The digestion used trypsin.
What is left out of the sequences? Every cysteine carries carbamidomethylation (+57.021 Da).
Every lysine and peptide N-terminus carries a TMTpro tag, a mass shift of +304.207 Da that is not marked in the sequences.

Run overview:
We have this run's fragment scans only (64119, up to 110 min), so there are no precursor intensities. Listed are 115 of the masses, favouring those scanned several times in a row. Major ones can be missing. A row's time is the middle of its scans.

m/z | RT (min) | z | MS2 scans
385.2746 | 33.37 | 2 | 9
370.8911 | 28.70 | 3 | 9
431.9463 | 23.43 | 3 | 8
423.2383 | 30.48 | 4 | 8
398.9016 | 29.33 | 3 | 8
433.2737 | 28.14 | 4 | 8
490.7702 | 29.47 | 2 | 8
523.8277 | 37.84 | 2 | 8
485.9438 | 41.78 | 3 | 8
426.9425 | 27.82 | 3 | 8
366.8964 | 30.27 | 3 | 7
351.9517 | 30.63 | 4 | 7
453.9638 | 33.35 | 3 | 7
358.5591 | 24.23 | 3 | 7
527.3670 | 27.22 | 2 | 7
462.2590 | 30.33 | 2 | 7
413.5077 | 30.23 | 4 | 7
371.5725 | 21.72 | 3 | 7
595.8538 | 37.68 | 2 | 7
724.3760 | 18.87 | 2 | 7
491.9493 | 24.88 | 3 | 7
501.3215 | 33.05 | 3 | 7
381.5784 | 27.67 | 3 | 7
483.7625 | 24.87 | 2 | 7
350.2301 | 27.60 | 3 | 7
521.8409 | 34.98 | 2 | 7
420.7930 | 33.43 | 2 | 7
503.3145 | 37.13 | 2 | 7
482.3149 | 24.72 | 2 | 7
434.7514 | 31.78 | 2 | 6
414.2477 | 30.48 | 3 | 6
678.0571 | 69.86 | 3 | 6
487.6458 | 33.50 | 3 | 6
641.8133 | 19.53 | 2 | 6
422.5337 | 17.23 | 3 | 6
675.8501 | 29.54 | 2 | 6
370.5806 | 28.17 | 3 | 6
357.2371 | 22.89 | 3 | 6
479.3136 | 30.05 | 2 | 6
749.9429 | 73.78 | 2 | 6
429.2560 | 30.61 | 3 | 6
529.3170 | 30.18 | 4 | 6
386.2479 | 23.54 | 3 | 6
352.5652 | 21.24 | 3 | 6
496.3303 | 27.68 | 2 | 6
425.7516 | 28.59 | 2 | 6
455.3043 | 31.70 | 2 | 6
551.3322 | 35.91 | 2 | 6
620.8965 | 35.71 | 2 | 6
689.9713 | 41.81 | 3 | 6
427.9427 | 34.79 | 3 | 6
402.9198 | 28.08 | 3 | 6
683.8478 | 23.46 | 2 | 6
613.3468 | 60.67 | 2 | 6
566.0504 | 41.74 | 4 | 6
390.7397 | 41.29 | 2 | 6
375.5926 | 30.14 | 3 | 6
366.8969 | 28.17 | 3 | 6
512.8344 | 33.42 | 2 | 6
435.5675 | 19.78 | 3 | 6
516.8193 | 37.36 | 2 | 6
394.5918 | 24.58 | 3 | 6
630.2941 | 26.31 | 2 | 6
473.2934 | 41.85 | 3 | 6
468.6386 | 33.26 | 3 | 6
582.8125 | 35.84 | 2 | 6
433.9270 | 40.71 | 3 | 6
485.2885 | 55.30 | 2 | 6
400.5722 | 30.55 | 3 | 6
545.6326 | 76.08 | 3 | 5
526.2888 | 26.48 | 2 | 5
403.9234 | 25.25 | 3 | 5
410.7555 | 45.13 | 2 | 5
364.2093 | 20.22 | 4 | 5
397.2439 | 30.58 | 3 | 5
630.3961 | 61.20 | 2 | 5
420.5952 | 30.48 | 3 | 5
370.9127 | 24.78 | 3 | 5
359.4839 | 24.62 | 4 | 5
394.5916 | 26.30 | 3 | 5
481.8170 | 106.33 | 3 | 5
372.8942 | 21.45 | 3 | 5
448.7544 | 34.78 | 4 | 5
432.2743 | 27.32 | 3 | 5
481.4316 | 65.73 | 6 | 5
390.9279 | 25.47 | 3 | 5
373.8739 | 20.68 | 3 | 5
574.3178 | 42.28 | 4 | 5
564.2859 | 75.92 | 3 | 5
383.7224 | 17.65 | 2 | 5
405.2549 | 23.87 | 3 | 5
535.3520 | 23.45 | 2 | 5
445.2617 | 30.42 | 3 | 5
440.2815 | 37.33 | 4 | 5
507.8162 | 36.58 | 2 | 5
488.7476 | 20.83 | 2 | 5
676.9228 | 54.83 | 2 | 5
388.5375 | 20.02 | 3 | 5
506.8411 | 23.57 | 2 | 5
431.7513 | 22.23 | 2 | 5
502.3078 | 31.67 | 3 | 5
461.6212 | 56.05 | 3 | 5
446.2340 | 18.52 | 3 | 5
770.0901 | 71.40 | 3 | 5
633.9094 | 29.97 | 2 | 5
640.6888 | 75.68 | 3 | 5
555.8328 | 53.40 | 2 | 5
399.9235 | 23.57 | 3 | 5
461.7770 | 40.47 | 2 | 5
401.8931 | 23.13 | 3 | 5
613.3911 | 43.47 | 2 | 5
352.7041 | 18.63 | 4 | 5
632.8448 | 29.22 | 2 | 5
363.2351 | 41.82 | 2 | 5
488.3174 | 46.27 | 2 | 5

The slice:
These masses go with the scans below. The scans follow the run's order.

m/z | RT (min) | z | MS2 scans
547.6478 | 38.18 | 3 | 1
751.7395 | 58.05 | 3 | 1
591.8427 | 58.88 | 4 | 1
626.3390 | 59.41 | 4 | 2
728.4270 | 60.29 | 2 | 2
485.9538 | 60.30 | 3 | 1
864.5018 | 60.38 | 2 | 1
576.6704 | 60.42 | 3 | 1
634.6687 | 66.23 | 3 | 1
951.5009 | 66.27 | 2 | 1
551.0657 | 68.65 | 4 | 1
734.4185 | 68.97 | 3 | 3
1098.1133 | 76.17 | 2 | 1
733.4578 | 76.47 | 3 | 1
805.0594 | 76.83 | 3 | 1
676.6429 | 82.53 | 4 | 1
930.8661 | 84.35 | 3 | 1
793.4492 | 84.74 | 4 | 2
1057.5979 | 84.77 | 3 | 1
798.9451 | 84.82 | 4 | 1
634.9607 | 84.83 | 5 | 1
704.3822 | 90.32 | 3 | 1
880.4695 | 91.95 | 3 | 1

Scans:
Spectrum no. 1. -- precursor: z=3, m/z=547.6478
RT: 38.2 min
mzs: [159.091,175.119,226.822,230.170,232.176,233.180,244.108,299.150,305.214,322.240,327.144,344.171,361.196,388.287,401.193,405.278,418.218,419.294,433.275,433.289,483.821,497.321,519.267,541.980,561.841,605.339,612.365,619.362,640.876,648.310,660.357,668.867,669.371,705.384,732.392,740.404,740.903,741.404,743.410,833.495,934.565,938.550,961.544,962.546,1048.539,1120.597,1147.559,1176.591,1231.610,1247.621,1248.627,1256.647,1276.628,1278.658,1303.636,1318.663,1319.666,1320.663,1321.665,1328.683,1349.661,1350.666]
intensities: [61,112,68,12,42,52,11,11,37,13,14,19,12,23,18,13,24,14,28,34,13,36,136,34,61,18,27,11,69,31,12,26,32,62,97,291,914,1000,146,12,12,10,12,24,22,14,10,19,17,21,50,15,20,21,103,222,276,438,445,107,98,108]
Proposed peptides:
1. QKQETGWR, 90%
Peak labels: 175.119 y1 +R, 361.196 y2 +W, 418.218 y3 +G, 519.267 y4 +T, 648.310 y5 +E, 433.275 b1 +Q, 433.289 b2^2 +K, 497.321 b3^2 +Q, 561.841 b4^2 +E, 612.365 b5^2 +T, 640.876 b6^2 +G, 344.171 y2-NH3, 401.193 y3-NH3, 405.278 a1, 541.980 prec-NH3^3, 159.091 imm. W, 305.214 tag ion

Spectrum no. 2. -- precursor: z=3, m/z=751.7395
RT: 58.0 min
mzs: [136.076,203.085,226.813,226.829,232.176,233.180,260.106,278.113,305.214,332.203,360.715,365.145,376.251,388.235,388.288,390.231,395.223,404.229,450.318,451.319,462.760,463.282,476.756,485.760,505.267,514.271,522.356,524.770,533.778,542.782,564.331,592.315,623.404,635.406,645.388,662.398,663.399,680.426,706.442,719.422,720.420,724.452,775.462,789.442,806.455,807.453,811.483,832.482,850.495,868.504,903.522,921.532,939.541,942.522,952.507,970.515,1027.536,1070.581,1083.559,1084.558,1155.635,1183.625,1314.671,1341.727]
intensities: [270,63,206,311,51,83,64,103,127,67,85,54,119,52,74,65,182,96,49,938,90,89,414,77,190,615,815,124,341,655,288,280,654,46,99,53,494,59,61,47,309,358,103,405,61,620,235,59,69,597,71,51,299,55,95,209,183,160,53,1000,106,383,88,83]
Proposed peptides:
1. ASTVGSYGGVMAGSTTAK, 99%
Peak labels: 451.319 y1 +K, 522.356 y2 +A, 623.404 y3 +T, 724.452 y4 +T, 811.483 y5 +S, 868.504 y6 +G, 939.541 y7 +A, 1070.581 y8 +M, 376.251 b1 +A, 463.282 b2 +S, 564.331 b3 +T, 663.399 b4 +V, 720.420 b5 +G, 807.453 b6 +S, 970.515 b7 +Y, 1027.536 b8 +G, 1084.558 b9 +G, 1183.625 b10 +V, 1314.671 b11 +M, 706.442 y4-H2O, 850.495 y6-H2O, 921.532 y7-H2O, 645.388 b4-H2O, 789.442 b6-H2O, 952.507 b7-H2O, 635.406 a4, 942.522 a7, 1155.635 a10, 203.085 MA internal, 260.106 MAG internal, 278.113 YGG internal, 365.145 GSYG internal, 136.076 imm. Y, 305.214 tag ion

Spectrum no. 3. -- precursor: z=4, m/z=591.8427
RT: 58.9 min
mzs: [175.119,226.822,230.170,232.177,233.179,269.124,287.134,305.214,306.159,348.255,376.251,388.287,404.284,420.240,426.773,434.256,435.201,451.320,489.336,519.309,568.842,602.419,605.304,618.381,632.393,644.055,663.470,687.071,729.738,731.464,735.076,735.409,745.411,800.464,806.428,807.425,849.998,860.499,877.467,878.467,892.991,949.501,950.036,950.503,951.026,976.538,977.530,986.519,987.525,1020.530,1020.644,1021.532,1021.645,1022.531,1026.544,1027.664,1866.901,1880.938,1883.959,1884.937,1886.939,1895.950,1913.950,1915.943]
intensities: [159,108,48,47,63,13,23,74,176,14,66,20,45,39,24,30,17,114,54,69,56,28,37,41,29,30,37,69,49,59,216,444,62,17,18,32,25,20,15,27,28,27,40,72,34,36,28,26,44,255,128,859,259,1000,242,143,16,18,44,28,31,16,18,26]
Proposed peptides:
1. DKFNDKVVAEMR, 85%
2. something unlisted, 15%
Peak labels: 175.119 y1 +R, 306.159 y2 +M, 435.201 y3 +E, 605.304 y5 +VA, 568.842 y7^2 +KV, 420.240 b1 +D, 426.773 b2^2 +K, 644.055 b9^3, 687.071 b10^3 +E, 305.214 tag ion

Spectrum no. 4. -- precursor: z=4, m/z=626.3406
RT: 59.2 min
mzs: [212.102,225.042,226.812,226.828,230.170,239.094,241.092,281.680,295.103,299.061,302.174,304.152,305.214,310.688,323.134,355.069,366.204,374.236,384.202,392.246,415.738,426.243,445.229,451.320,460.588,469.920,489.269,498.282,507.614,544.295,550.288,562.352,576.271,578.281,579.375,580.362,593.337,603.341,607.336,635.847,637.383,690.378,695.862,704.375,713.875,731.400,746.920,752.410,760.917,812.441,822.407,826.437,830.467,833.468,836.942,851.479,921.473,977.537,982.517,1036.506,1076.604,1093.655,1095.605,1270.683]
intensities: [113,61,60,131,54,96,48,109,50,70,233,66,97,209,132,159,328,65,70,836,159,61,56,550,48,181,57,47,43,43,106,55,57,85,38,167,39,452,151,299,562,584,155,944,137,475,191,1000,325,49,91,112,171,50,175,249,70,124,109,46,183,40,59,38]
Proposed peptides:
1. SPNQVFVHGHLMVN[Deamidated]GEK, 99%
Peak labels: 451.320 y1 +K, 580.362 y2 +E, 637.383 y3 +G, 752.410 y4 +N[Deamidated], 851.479 y5 +V, 426.243 y5^2, 982.517 y6 +M, 1095.605 y7 +L, 713.875 y10^2 +HGH, 836.942 y12^2 +FV, 392.246 b1 +S, 603.341 b3 +PN, 731.400 b4 +Q, 830.467 b5 +V, 977.537 b6 +F, 1076.604 b7 +V, 607.336 b8^2 +H, 1270.683 b9 +G, 635.847 b9^2, 704.375 b10^2 +H, 469.920 b10^3, 760.917 b11^2 +L, 507.614 b11^3, 826.437 b12^2 +M, 562.352 y2-H2O, 281.680 y2-H2O^2, 833.468 y5-H2O, 695.862 b10-NH3^2, 212.102 PN internal, 384.202 FVH internal, 445.229 HGHL internal, 305.214 tag ion

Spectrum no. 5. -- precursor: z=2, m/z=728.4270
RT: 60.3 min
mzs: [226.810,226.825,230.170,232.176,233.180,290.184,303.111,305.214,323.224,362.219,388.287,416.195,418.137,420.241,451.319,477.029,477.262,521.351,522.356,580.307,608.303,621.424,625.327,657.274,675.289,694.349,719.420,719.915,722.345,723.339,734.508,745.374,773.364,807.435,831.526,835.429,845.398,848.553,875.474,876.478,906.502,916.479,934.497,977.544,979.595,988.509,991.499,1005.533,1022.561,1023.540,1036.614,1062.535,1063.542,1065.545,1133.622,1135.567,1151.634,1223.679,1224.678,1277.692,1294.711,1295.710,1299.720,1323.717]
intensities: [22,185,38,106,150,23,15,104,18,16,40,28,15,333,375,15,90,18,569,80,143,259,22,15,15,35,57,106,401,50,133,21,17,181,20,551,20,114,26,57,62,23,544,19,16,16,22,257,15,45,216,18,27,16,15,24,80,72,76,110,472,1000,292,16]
Proposed peptides:
1. DGMNLVAK, 99%
Peak labels: 451.319 y1 +K, 522.356 y2 +A, 621.424 y3 +V, 734.508 y4 +L, 848.553 y5 +N, 979.595 y6 +M, 1036.614 y7 +G, 420.241 b1 +D, 477.262 b2 +G, 608.303 b3 +M, 722.345 b4 +N, 835.429 b5 +L, 934.497 b6 +V, 1005.533 b7 +A, 831.526 y5-NH3, 916.479 b6-H2O, 988.509 b7-NH3, 580.307 a3, 694.349 a4, 807.435 a5, 906.502 a6, 977.544 a7, 719.420 prec-H2O^2, 719.915 prec-NH3^2, 303.111 GMN internal, 416.195 GMNL internal, 305.214 tag ion

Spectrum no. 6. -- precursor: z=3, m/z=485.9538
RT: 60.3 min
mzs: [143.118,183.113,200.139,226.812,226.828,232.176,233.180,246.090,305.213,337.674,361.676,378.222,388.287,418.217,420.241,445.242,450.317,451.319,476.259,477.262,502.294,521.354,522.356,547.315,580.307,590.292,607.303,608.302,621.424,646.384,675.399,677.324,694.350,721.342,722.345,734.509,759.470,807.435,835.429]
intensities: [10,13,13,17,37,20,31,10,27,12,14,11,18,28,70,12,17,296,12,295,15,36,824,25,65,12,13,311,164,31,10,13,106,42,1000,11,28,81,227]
Same neutral mass as scan 5, in a different charge state and at about the same time. Shared peaks include that scan's b2, b3, b4, b5, y1, y2, y3 and y4.
Proposed peptides:
1. DGMNLVAK, 99%
Peak labels: 451.319 y1 +K, 522.356 y2 +A, 621.424 y3 +V, 734.509 y4 +L, 420.241 b1 +D, 477.262 b2 +G, 608.302 b3 +M, 722.345 b4 +N, 835.429 b5 +L, 590.292 b3-H2O, 580.307 a3, 694.350 a4, 807.435 a5, 246.090 MN internal, 305.213 tag ion

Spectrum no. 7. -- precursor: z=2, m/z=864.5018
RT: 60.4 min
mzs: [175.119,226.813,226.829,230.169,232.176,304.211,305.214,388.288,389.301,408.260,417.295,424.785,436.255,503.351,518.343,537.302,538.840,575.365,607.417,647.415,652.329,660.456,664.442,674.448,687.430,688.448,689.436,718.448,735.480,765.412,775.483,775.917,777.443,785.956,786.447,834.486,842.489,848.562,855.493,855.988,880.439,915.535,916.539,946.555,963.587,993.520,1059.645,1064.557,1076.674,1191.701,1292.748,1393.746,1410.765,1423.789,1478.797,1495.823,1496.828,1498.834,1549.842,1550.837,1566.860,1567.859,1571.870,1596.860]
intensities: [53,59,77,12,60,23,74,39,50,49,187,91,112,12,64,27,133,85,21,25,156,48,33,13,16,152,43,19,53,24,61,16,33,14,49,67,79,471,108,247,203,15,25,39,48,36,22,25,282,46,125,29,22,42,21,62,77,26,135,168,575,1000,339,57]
Proposed peptides:
1. MTDLDLAGKR, 99%
Peak labels: 175.119 y1 +R, 607.417 y2 +K, 664.442 y3 +G, 735.480 y4 +A, 848.562 y5 +L, 424.785 y5^2, 963.587 y6 +D, 1076.674 y7 +L, 538.840 y7^2, 1191.701 y8 +D, 1292.748 y9 +T, 436.255 b1 +M, 537.302 b2 +T, 652.329 b3 +D, 765.412 b4 +L, 880.439 b5 +D, 993.520 b6 +L, 1064.557 b7 +A, 777.443 b9^2 +GK, 647.415 y3-NH3, 718.448 y4-NH3, 946.555 y6-NH3, 1059.645 y7-NH3, 408.260 a1, 855.493 prec-H2O^2, 855.988 prec-NH3^2, 674.448 LAGK internal, 305.214 tag ion

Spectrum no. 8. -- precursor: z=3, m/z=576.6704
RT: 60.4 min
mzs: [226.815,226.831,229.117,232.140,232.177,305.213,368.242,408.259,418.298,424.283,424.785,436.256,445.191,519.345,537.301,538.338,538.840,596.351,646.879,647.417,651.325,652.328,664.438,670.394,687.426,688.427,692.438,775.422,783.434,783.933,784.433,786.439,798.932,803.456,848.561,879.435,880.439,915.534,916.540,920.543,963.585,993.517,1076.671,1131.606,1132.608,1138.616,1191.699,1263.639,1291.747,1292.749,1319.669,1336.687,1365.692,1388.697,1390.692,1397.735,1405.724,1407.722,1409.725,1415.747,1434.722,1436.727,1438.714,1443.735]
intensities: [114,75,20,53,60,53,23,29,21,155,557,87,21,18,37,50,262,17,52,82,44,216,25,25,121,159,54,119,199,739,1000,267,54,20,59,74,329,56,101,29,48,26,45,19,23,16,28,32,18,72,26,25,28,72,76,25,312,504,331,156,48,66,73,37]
Same neutral mass as scan 7, at another charge and at about the same time. Recurring here: scan 7's y3, y5, y5^2, y6, y7, y7^2, y8 and y9.
Proposed peptides:
1. MTDLDLAGKR, 99%
Peak labels: 664.438 y3 +GKR, 368.242 y4^2 +A, 848.561 y5 +L, 424.785 y5^2, 963.585 y6 +D, 1076.671 y7 +L, 538.840 y7^2, 1191.699 y8 +D, 596.351 y8^2, 1292.749 y9 +T, 646.879 y9^2, 436.256 b1 +M, 537.301 b2 +T, 652.328 b3 +D, 880.439 b5 +LD, 993.517 b6 +L, 647.417 y3-NH3, 408.259 a1, 445.191 TDLD internal, 305.213 tag ion

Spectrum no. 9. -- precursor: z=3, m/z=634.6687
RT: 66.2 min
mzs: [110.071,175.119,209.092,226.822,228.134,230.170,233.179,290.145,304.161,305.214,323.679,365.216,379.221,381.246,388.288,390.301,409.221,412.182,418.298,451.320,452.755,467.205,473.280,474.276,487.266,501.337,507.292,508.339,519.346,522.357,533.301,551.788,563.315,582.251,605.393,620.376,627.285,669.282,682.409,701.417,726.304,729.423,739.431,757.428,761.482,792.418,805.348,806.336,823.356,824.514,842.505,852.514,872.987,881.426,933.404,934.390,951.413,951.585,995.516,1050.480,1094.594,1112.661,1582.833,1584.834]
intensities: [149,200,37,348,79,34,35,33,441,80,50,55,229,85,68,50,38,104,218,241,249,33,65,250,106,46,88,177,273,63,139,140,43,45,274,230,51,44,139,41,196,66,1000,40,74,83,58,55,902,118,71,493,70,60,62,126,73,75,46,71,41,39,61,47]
Proposed peptides:
1. ITYGIVQPGSYDER, 99%
Peak labels: 175.119 y1 +R, 304.161 y2 +E, 582.251 y4 +YD, 669.282 y5 +S, 726.304 y6 +G, 823.356 y7 +P, 412.182 y7^2, 951.413 y8 +Q, 1050.480 y9 +V, 418.298 b1 +I, 519.346 b2 +T, 682.409 b3 +Y, 739.431 b4 +G, 852.514 b5 +I, 951.585 b6 +V, 805.348 y7-H2O, 806.336 y7-NH3, 933.404 y8-H2O, 934.390 y8-NH3, 467.205 y8-H2O^2, 501.337 b2-H2O, 390.301 a1, 824.514 a5, 228.134 VQ internal, 305.214 tag ion

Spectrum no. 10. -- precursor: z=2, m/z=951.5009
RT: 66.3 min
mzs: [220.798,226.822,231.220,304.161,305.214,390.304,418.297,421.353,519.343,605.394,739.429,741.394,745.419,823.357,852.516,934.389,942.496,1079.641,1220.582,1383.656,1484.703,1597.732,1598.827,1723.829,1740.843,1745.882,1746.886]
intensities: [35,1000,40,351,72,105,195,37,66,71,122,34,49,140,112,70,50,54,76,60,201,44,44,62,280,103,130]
The same neutral mass as scan 9, in a different charge state and at about the same time. Shared peaks include scan 9's b1, b2, b4, b5, y2 and y7.
Proposed peptides:
1. ITYGIVQPGSYDER, 99%
Peak labels: 304.161 y2 +ER, 823.357 y7, 1220.582 y11, 1383.656 y12 +Y, 1484.703 y13 +T, 418.297 b1 +I, 519.343 b2 +T, 739.429 b4 +YG, 852.516 b5 +I, 1079.641 b7 +VQ, 1598.827 b12, 934.389 y8-NH3, 390.304 a1, 942.496 prec-H2O^2, 305.214 tag ion

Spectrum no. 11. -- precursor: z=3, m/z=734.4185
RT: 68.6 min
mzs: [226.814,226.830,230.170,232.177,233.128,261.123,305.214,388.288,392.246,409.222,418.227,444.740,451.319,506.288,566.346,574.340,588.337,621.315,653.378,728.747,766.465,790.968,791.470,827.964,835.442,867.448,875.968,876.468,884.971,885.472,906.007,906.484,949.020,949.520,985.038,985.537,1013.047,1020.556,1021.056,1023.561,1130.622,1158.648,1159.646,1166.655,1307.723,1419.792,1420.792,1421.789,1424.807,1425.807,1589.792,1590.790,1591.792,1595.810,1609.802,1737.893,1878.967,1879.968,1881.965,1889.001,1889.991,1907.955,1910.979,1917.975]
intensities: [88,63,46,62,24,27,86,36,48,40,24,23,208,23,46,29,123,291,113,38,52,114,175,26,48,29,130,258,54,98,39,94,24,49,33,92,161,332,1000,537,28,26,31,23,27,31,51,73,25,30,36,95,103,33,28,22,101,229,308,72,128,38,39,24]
Proposed peptides:
1. SNDITALRPYLSDK, 99%
Peak labels: 451.319 y1 +K, 566.346 y2 +D, 653.378 y3 +S, 766.465 y4 +L, 790.968 y11^2, 392.246 b1 +S, 506.288 b2 +N, 621.315 b3 +D, 835.442 b5 +IT, 906.484 b6 +A, 588.337 b8^2 +LR, 875.968 b13^2, 1158.648 b8-NH3, 867.448 b13-NH3^2, 728.747 prec-NH3^3, 305.214 tag ion, 791.470 y11^2 13C, 876.468 b13^2 13C, 1159.646 b8-NH3 13C

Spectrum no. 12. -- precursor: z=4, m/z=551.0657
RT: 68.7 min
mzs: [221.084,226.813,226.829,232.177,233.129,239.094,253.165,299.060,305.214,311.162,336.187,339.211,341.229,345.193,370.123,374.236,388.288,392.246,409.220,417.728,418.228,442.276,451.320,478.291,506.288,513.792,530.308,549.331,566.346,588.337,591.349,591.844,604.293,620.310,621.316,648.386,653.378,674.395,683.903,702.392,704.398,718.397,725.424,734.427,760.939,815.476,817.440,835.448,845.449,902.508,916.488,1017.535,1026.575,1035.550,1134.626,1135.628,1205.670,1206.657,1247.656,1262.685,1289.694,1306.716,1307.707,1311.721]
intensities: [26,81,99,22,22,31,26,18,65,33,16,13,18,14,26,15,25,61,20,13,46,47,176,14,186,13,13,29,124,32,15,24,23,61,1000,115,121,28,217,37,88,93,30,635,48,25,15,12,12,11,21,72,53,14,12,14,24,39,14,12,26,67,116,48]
Same neutral mass as scan 11, at another charge and at about the same time. Recurring here: scan 11's b1, b2, b3, b5, b8^2, y1, y2 and y3.
Proposed peptides:
1. SNDITALRPYLSDK, 99%
Peak labels: 451.320 y1 +K, 566.346 y2 +D, 653.378 y3 +S, 1026.575 y6 +PYL, 513.792 y6^2, 591.844 y7^2 +R, 648.386 y8^2 +L, 683.903 y9^2 +A, 734.427 y10^2 +T, 392.246 b1 +S, 506.288 b2 +N, 621.316 b3 +D, 835.448 b5 +IT, 588.337 b8^2 +ALR, 718.397 b10^2 +PY, 725.424 y10-H2O^2, 604.293 b3-NH3, 817.440 b5-H2O, 478.291 a2, 341.229 ALR internal, 442.276 TALR internal, 530.308 LRPY internal, 305.214 tag ion

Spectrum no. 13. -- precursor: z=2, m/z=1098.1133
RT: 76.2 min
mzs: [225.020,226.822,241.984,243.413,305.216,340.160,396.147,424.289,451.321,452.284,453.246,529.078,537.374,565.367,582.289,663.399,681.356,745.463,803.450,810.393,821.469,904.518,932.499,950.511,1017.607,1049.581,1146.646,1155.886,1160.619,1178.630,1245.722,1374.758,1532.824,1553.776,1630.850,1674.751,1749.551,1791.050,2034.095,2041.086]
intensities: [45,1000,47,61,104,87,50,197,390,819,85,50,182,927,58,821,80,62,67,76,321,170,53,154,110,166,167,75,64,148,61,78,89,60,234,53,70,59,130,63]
Proposed peptides:
1. FLPQNIEVEGTPDK, 99%
Peak labels: 451.321 y1 +K, 663.399 y3 +PD, 821.469 y5 +GT, 950.511 y6 +E, 1049.581 y7 +V, 1178.630 y8 +E, 1630.850 y12, 452.284 b1 +F, 565.367 b2 +L, 904.518 b5 +PQN, 1017.607 b6 +I, 1146.646 b7 +E, 1245.722 b8 +V, 1374.758 b9 +E, 1532.824 b11 +GT, 803.450 y5-H2O, 932.499 y6-H2O, 1160.619 y8-H2O, 424.289 a1, 537.374 a2, 340.160 PQN internal, 453.246 LPQN internal, 582.289 PQNIE internal, 681.356 PQNIEV internal, 305.216 tag ion

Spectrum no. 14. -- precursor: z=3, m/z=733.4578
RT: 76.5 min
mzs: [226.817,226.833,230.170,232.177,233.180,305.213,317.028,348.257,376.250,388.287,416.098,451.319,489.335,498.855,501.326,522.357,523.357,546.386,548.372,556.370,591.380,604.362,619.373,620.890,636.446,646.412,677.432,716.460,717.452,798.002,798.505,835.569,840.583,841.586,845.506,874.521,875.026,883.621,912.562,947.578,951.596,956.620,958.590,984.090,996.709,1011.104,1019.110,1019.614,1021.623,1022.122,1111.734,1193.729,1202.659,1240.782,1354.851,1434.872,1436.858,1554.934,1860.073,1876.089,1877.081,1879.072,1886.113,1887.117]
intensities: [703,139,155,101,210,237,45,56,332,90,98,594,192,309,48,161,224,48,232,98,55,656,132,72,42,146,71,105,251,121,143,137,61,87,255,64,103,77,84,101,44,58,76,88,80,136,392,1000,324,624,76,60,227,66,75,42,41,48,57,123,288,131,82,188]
Proposed peptides:
1. AIDIQLEDLKK, 99%
Peak labels: 451.319 y1 +K, 883.621 y2 +K, 996.709 y3 +L, 498.855 y3^2, 1111.734 y4 +D, 556.370 y4^2, 1240.782 y5 +E, 620.890 y5^2, 677.432 y6^2 +L, 798.002 y8^2 +IQ, 376.250 b1 +A, 489.335 b2 +I, 604.362 b3 +D, 717.452 b4 +I, 845.506 b5 +Q, 958.590 b6 +L, 1202.659 b8 +ED, 874.521 b10^2 +LK, 348.257 a1, 305.213 tag ion, 798.505 y8^2 13C, 875.026 b10^2 13C

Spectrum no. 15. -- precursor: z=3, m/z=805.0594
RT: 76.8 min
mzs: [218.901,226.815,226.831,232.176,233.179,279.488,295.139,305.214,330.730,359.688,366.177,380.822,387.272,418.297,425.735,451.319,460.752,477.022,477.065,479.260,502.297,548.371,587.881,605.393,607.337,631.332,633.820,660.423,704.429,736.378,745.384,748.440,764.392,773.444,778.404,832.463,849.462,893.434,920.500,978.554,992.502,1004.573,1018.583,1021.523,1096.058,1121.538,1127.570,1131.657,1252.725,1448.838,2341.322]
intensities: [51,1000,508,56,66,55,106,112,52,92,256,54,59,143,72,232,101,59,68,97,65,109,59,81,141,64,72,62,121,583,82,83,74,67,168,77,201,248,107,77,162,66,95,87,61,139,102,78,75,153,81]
Proposed peptides:
1. SNTELAENEEVDFEDVIR, 99%
Peak labels: 387.272 y3 +VIR, 502.297 y4 +D, 778.404 y6 +FE, 893.434 y7 +D, 992.502 y8 +V, 1121.538 y9 +E, 607.337 b3 +SNT, 736.378 b4 +E, 849.462 b5 +L, 920.500 b6 +A, 305.214 tag ion

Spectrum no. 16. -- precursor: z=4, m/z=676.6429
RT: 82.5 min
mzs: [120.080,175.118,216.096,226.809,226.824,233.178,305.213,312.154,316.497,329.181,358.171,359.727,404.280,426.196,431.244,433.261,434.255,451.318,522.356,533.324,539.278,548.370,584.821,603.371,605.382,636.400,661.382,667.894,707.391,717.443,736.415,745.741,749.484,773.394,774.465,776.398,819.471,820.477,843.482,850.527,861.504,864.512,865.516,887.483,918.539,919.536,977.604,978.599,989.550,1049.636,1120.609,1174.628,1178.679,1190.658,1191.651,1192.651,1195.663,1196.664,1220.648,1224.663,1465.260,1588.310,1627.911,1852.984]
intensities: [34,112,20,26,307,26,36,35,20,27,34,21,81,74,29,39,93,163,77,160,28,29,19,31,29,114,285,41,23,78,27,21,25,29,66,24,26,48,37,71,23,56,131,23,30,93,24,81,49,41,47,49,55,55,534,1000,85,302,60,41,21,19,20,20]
Proposed peptides:
1. VEQISQPDVNINLVTLNAK, 99%
Peak labels: 451.318 y1 +K, 522.356 y2 +A, 636.400 y3 +N, 749.484 y4 +L, 850.527 y5 +T, 404.280 b1 +V, 533.324 b2 +E, 661.382 b3 +Q, 774.465 b4 +I, 861.504 b5 +S, 989.550 b6 +Q, 843.482 b5-H2O, 312.154 PDV internal, 329.181 QIS internal, 426.196 PDVN internal, 539.278 PDVNI internal, 305.213 tag ion
Further peaks fit a co-eluting peptide: EVIAFLAER, 2+, precursor 676.40. Ions: 175.118 y1, 717.443 b4, 819.471 y7, 864.512 b5, 918.539 y8

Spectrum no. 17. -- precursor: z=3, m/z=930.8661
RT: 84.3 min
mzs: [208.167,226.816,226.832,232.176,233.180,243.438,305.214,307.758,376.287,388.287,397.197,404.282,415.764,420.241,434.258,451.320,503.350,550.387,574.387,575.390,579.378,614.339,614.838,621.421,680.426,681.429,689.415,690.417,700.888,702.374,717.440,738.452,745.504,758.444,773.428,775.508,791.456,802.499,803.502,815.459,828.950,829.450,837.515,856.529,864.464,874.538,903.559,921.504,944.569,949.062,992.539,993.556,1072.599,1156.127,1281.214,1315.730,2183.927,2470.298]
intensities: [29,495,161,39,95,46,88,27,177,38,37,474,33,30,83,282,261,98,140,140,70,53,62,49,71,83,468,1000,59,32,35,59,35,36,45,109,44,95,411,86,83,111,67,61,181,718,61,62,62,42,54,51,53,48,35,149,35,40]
Proposed peptides:
1. ELFAEVDKGSVAEWAVK, 70%
2. something unlisted, 30%
Peak labels: 451.320 y1 +K, 550.387 y2 +V, 621.421 y3 +A, 949.062 y12^2, 434.258 b1 +E, 993.556 b6, 992.539 b13^2, 305.214 tag ion
Further peaks fit a co-eluting peptide: GPDGALGGANLGTSDLLYMTGAK, 3+, precursor 929.83. Ions: 579.378 y3, 680.426 y4, 702.374 b5, 815.459 b6, 1315.730 y9

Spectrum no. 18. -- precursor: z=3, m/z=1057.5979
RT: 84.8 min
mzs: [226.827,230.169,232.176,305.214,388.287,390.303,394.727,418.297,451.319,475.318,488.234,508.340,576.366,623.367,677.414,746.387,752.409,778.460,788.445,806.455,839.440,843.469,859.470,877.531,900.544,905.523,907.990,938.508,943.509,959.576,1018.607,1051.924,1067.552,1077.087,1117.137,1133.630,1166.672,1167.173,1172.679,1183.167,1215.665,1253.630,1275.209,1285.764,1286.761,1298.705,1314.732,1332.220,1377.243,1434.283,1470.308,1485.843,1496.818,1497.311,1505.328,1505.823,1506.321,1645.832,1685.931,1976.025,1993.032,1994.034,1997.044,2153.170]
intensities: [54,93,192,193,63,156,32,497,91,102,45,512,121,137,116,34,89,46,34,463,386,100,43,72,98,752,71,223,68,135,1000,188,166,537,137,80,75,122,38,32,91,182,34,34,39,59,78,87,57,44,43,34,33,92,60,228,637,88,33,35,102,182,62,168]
Proposed peptides:
1. IGTTEVIPGLAEKWEVSEDGK, 99%
Peak labels: 451.319 y1 +K, 508.340 y2 +G, 623.367 y3 +D, 752.409 y4 +E, 839.440 y5 +S, 938.508 y6 +V, 1067.552 y7 +E, 1253.630 y8 +W, 1685.931 y9 +K, 843.469 y9^2, 907.990 y10^2 +E, 943.509 y11^2 +A, 2153.170 y14 +PGL, 1077.087 y14^2, 1133.630 y15^2 +I, 1183.167 y16^2 +V, 1377.243 y20^2, 418.297 b1 +I, 475.318 b2 +G, 576.366 b3 +T, 677.414 b4 +T, 806.455 b5 +E, 905.523 b6 +V, 1018.607 b7 +I, 1172.679 b9 +PG, 1285.764 b10 +L, 1485.843 b12 +AE, 959.576 b13^2 +K, 1117.137 b15^2 +WE, 1166.672 b16^2 +V, 1332.220 b19^2 +SED, 788.445 b5-H2O, 390.303 a1, 778.460 a5, 877.531 a6, 1051.924 prec-NH3^3, 900.544 PGLAEK internal, 305.214 tag ion, 1167.173 b16^2 13C, 1286.761 b10 13C

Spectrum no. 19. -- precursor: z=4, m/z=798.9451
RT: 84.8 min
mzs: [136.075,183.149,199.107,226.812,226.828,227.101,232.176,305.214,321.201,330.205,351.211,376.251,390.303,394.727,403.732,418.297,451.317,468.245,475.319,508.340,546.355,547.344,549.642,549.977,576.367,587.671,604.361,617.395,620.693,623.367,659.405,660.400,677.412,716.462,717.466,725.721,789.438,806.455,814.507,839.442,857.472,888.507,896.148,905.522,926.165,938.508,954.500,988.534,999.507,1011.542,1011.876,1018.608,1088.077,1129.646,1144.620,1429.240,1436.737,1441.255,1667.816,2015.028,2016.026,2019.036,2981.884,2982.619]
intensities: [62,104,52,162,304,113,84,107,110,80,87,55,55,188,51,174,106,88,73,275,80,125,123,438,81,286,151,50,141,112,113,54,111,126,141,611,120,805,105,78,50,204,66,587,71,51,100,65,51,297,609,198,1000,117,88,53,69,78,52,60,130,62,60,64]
Compared with scan 18, this peptide measures about 21.98 Da heavier. Shared peaks include scan 18's b5, b6, b7, y1, y2, y3, y5 and y6. Shifted by that mass, divided by the ion's charge: that scan's y11^2 to 954.500, y14^2 to 1088.077, y15^2 to 1144.620.
Proposed peptides:
1. IGTTEVIPGLAEKWEVSEDGK, carrying a sodium ion in place of a proton (+21.982 Da) at an undetermined site, 90%
Peak labels: 451.317 y1 +K, 508.340 y2 +G, 623.367 y3 +D, 839.442 y5 +SE, 938.508 y6 +V, 954.500 y11^2, 1088.077 y14^2 +PGL, 725.721 y14^3, 1144.620 y15^2 +I, 418.297 b1 +I, 475.319 b2 +G, 576.367 b3 +T, 677.412 b4 +T, 806.455 b5 +E, 905.522 b6 +V, 1018.608 b7 +I, 659.405 b4-H2O, 390.303 a1, 305.214 tag ion

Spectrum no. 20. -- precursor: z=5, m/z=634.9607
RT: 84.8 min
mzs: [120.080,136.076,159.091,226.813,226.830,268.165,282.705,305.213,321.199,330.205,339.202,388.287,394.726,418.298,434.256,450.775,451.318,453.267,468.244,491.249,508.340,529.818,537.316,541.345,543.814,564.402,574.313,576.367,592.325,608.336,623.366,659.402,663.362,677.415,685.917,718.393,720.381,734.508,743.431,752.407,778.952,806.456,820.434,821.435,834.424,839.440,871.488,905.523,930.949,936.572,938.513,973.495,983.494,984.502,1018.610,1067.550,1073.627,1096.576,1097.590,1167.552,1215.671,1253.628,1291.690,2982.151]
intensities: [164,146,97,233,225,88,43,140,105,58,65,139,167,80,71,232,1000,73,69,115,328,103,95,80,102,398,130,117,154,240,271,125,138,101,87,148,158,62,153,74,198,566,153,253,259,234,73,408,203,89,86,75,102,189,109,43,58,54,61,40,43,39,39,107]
The same neutral mass as scan 18, in a different charge state and at about the same time. Shared peaks include that scan's y1, y2, y3, y4, y5, y6, y7 and y8.
Proposed peptides:
1. IGTTEVIPGLAEKWEVSEDGK, 99%
Peak labels: 451.318 y1 +K, 508.340 y2 +G, 623.366 y3 +D, 752.407 y4 +E, 839.440 y5 +S, 938.513 y6 +V, 1067.550 y7 +E, 1253.628 y8 +W, 718.393 y14^3, 418.298 b1 +I, 576.367 b3 +GT, 677.415 b4 +T, 806.456 b5 +E, 905.523 b6 +V, 1018.610 b7 +I, 821.435 y5-H2O, 659.402 b4-H2O, 268.165 IPG internal, 339.202 PGLA internal, 468.244 PGLAE internal, 159.091 imm. W, 305.213 tag ion
Further peaks fit a co-eluting peptide: EASAGNFADLLAHSDGLIK, 4+, precursor 635.10. Ions: 564.402 y2, 592.325 b3, 663.362 b4, 720.381 b5, 734.508 y4, 834.424 b6, 936.572 y6, 1073.627 y7, 1167.552 b9

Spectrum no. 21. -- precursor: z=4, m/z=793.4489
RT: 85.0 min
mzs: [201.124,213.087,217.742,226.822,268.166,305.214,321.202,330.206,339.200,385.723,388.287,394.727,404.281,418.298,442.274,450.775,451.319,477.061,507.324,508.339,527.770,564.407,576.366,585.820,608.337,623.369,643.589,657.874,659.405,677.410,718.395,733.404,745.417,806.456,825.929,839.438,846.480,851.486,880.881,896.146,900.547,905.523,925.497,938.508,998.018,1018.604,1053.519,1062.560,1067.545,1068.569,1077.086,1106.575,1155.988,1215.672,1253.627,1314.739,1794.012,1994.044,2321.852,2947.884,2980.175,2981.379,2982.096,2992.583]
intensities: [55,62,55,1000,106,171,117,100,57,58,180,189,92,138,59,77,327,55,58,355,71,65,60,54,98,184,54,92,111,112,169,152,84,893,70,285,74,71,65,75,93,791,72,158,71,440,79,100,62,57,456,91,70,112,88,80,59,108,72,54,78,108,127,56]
The same neutral mass as scan 20, at another charge and at about the same time. Recurring here: that scan's y1, y2, y3, y5, y6, y7, y8 and y14^3.
Proposed peptides:
1. IGTTEVIPGLAEKWEVSEDGK, 99%
Peak labels: 451.319 y1 +K, 508.339 y2 +G, 623.369 y3 +D, 839.438 y5 +SE, 938.508 y6 +V, 1067.545 y7 +E, 1253.627 y8 +W, 1077.086 y14^2, 718.395 y14^3, 418.298 b1 +I, 576.366 b3 +GT, 677.410 b4 +T, 806.456 b5 +E, 905.523 b6 +V, 1018.604 b7 +I, 1068.569 y14-NH3^2, 659.405 b4-H2O, 268.166 IPG internal, 339.200 PGLA internal, 900.547 PGLAEK internal, 305.214 tag ion

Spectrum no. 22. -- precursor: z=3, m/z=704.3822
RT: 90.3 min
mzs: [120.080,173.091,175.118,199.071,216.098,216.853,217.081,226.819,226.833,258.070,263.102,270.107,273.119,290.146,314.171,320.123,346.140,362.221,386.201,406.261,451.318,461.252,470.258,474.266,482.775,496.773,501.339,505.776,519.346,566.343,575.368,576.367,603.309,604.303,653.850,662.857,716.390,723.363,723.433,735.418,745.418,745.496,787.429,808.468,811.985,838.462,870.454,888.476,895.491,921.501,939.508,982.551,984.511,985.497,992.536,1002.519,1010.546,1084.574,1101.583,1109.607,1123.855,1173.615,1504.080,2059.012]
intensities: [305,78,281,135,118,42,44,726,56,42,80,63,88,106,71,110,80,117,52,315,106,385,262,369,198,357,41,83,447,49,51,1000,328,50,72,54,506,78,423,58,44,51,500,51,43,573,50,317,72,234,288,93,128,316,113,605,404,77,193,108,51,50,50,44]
Proposed peptides:
1. TIGFDTAVNTALEAIDR, 99%
Peak labels: 175.118 y1 +R, 290.146 y2 +D, 474.266 y4 +AI, 603.309 y5 +E, 716.390 y6 +L, 787.429 y7 +A, 888.476 y8 +T, 1002.519 y9 +N, 1101.583 y10 +V, 406.261 b1 +T, 519.346 b2 +I, 576.367 b3 +G, 723.433 b4 +F, 838.462 b5 +D, 939.508 b6 +T, 1010.546 b7 +A, 1109.607 b8 +V, 273.119 y2-NH3, 386.201 y3-NH3, 984.511 y9-H2O, 985.497 y9-NH3, 501.339 b2-H2O, 921.501 b6-H2O, 992.536 b7-H2O, 982.551 a7, 173.091 TA internal, 199.071 DT-H2O internal, 216.098 NT internal, 217.081 DT internal, 263.102 FD internal, 314.171 ALE internal, 320.123 GFD internal, 120.080 imm. F

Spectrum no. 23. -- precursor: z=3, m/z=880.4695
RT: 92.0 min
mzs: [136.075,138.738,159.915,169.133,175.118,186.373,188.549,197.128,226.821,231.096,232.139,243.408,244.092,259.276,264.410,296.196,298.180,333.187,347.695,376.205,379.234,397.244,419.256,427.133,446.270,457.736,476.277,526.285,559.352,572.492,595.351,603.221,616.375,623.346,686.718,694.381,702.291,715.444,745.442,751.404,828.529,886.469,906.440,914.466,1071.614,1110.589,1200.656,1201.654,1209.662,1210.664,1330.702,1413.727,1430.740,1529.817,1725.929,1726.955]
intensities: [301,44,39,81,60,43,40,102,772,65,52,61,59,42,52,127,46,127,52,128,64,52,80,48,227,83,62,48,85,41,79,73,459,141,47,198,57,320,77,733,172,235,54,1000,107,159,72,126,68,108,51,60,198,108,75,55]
Proposed peptides:
1. NGFAGYPVVTEENELVGIITGR, 99%
Peak labels: 175.118 y1 +R, 232.139 y2 +G, 333.187 y3 +T, 446.270 y4 +I, 559.352 y5 +I, 616.375 y6 +G, 715.444 y7 +V, 828.529 y8 +L, 1071.614 y10 +NE, 1200.656 y11 +E, 1430.740 y13 +TE, 1529.817 y14 +V, 1725.929 y16 +PV, 419.256 b1 +N, 476.277 b2 +G, 623.346 b3 +F, 694.381 b4 +A, 751.404 b5 +G, 914.466 b6 +Y, 1110.589 b8 +PV, 1209.662 b9 +V, 1413.727 y13-NH3, 595.351 a3, 886.469 a6, 169.133 PV-CO internal, 197.128 PV internal, 231.096 TE internal, 244.092 EN internal, 296.196 PVV internal, 397.244 PVVT internal, 526.285 PVVTE internal, 136.075 imm. Y

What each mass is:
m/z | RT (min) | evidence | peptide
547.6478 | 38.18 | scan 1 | QKQETGWR
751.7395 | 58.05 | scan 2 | ASTVGSYGGVMAGSTTAK
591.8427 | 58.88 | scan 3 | DKFNDKVVAEMR
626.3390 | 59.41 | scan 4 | SPNQVFVHGHLMVN[Deamidated]GEK
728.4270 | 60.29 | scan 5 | DGMNLVAK
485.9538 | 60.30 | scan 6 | DGMNLVAK
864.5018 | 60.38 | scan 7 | MTDLDLAGKR
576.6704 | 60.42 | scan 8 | MTDLDLAGKR
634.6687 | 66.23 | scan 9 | ITYGIVQPGSYDER
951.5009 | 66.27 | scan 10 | ITYGIVQPGSYDER
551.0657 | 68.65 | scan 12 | SNDITALRPYLSDK
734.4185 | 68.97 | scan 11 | SNDITALRPYLSDK
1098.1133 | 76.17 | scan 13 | FLPQNIEVEGTPDK
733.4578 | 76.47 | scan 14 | AIDIQLEDLKK
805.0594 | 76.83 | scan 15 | SNTELAENEEVDFEDVIR
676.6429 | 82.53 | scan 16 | VEQISQPDVNINLVTLNAK
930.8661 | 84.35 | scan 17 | ELFAEVDKGSVAEWAVK (uncertain)
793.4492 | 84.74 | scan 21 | IGTTEVIPGLAEKWEVSEDGK
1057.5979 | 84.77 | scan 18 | IGTTEVIPGLAEKWEVSEDGK
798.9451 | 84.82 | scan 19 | IGTTEVIPGLAEKWEVSEDGK with a sodium ion in place of a proton (+21.982 Da) (unlocalised)
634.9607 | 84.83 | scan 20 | IGTTEVIPGLAEKWEVSEDGK
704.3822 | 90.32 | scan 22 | TIGFDTAVNTALEAIDR
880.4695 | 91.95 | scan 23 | NGFAGYPVVTEENELVGIITGR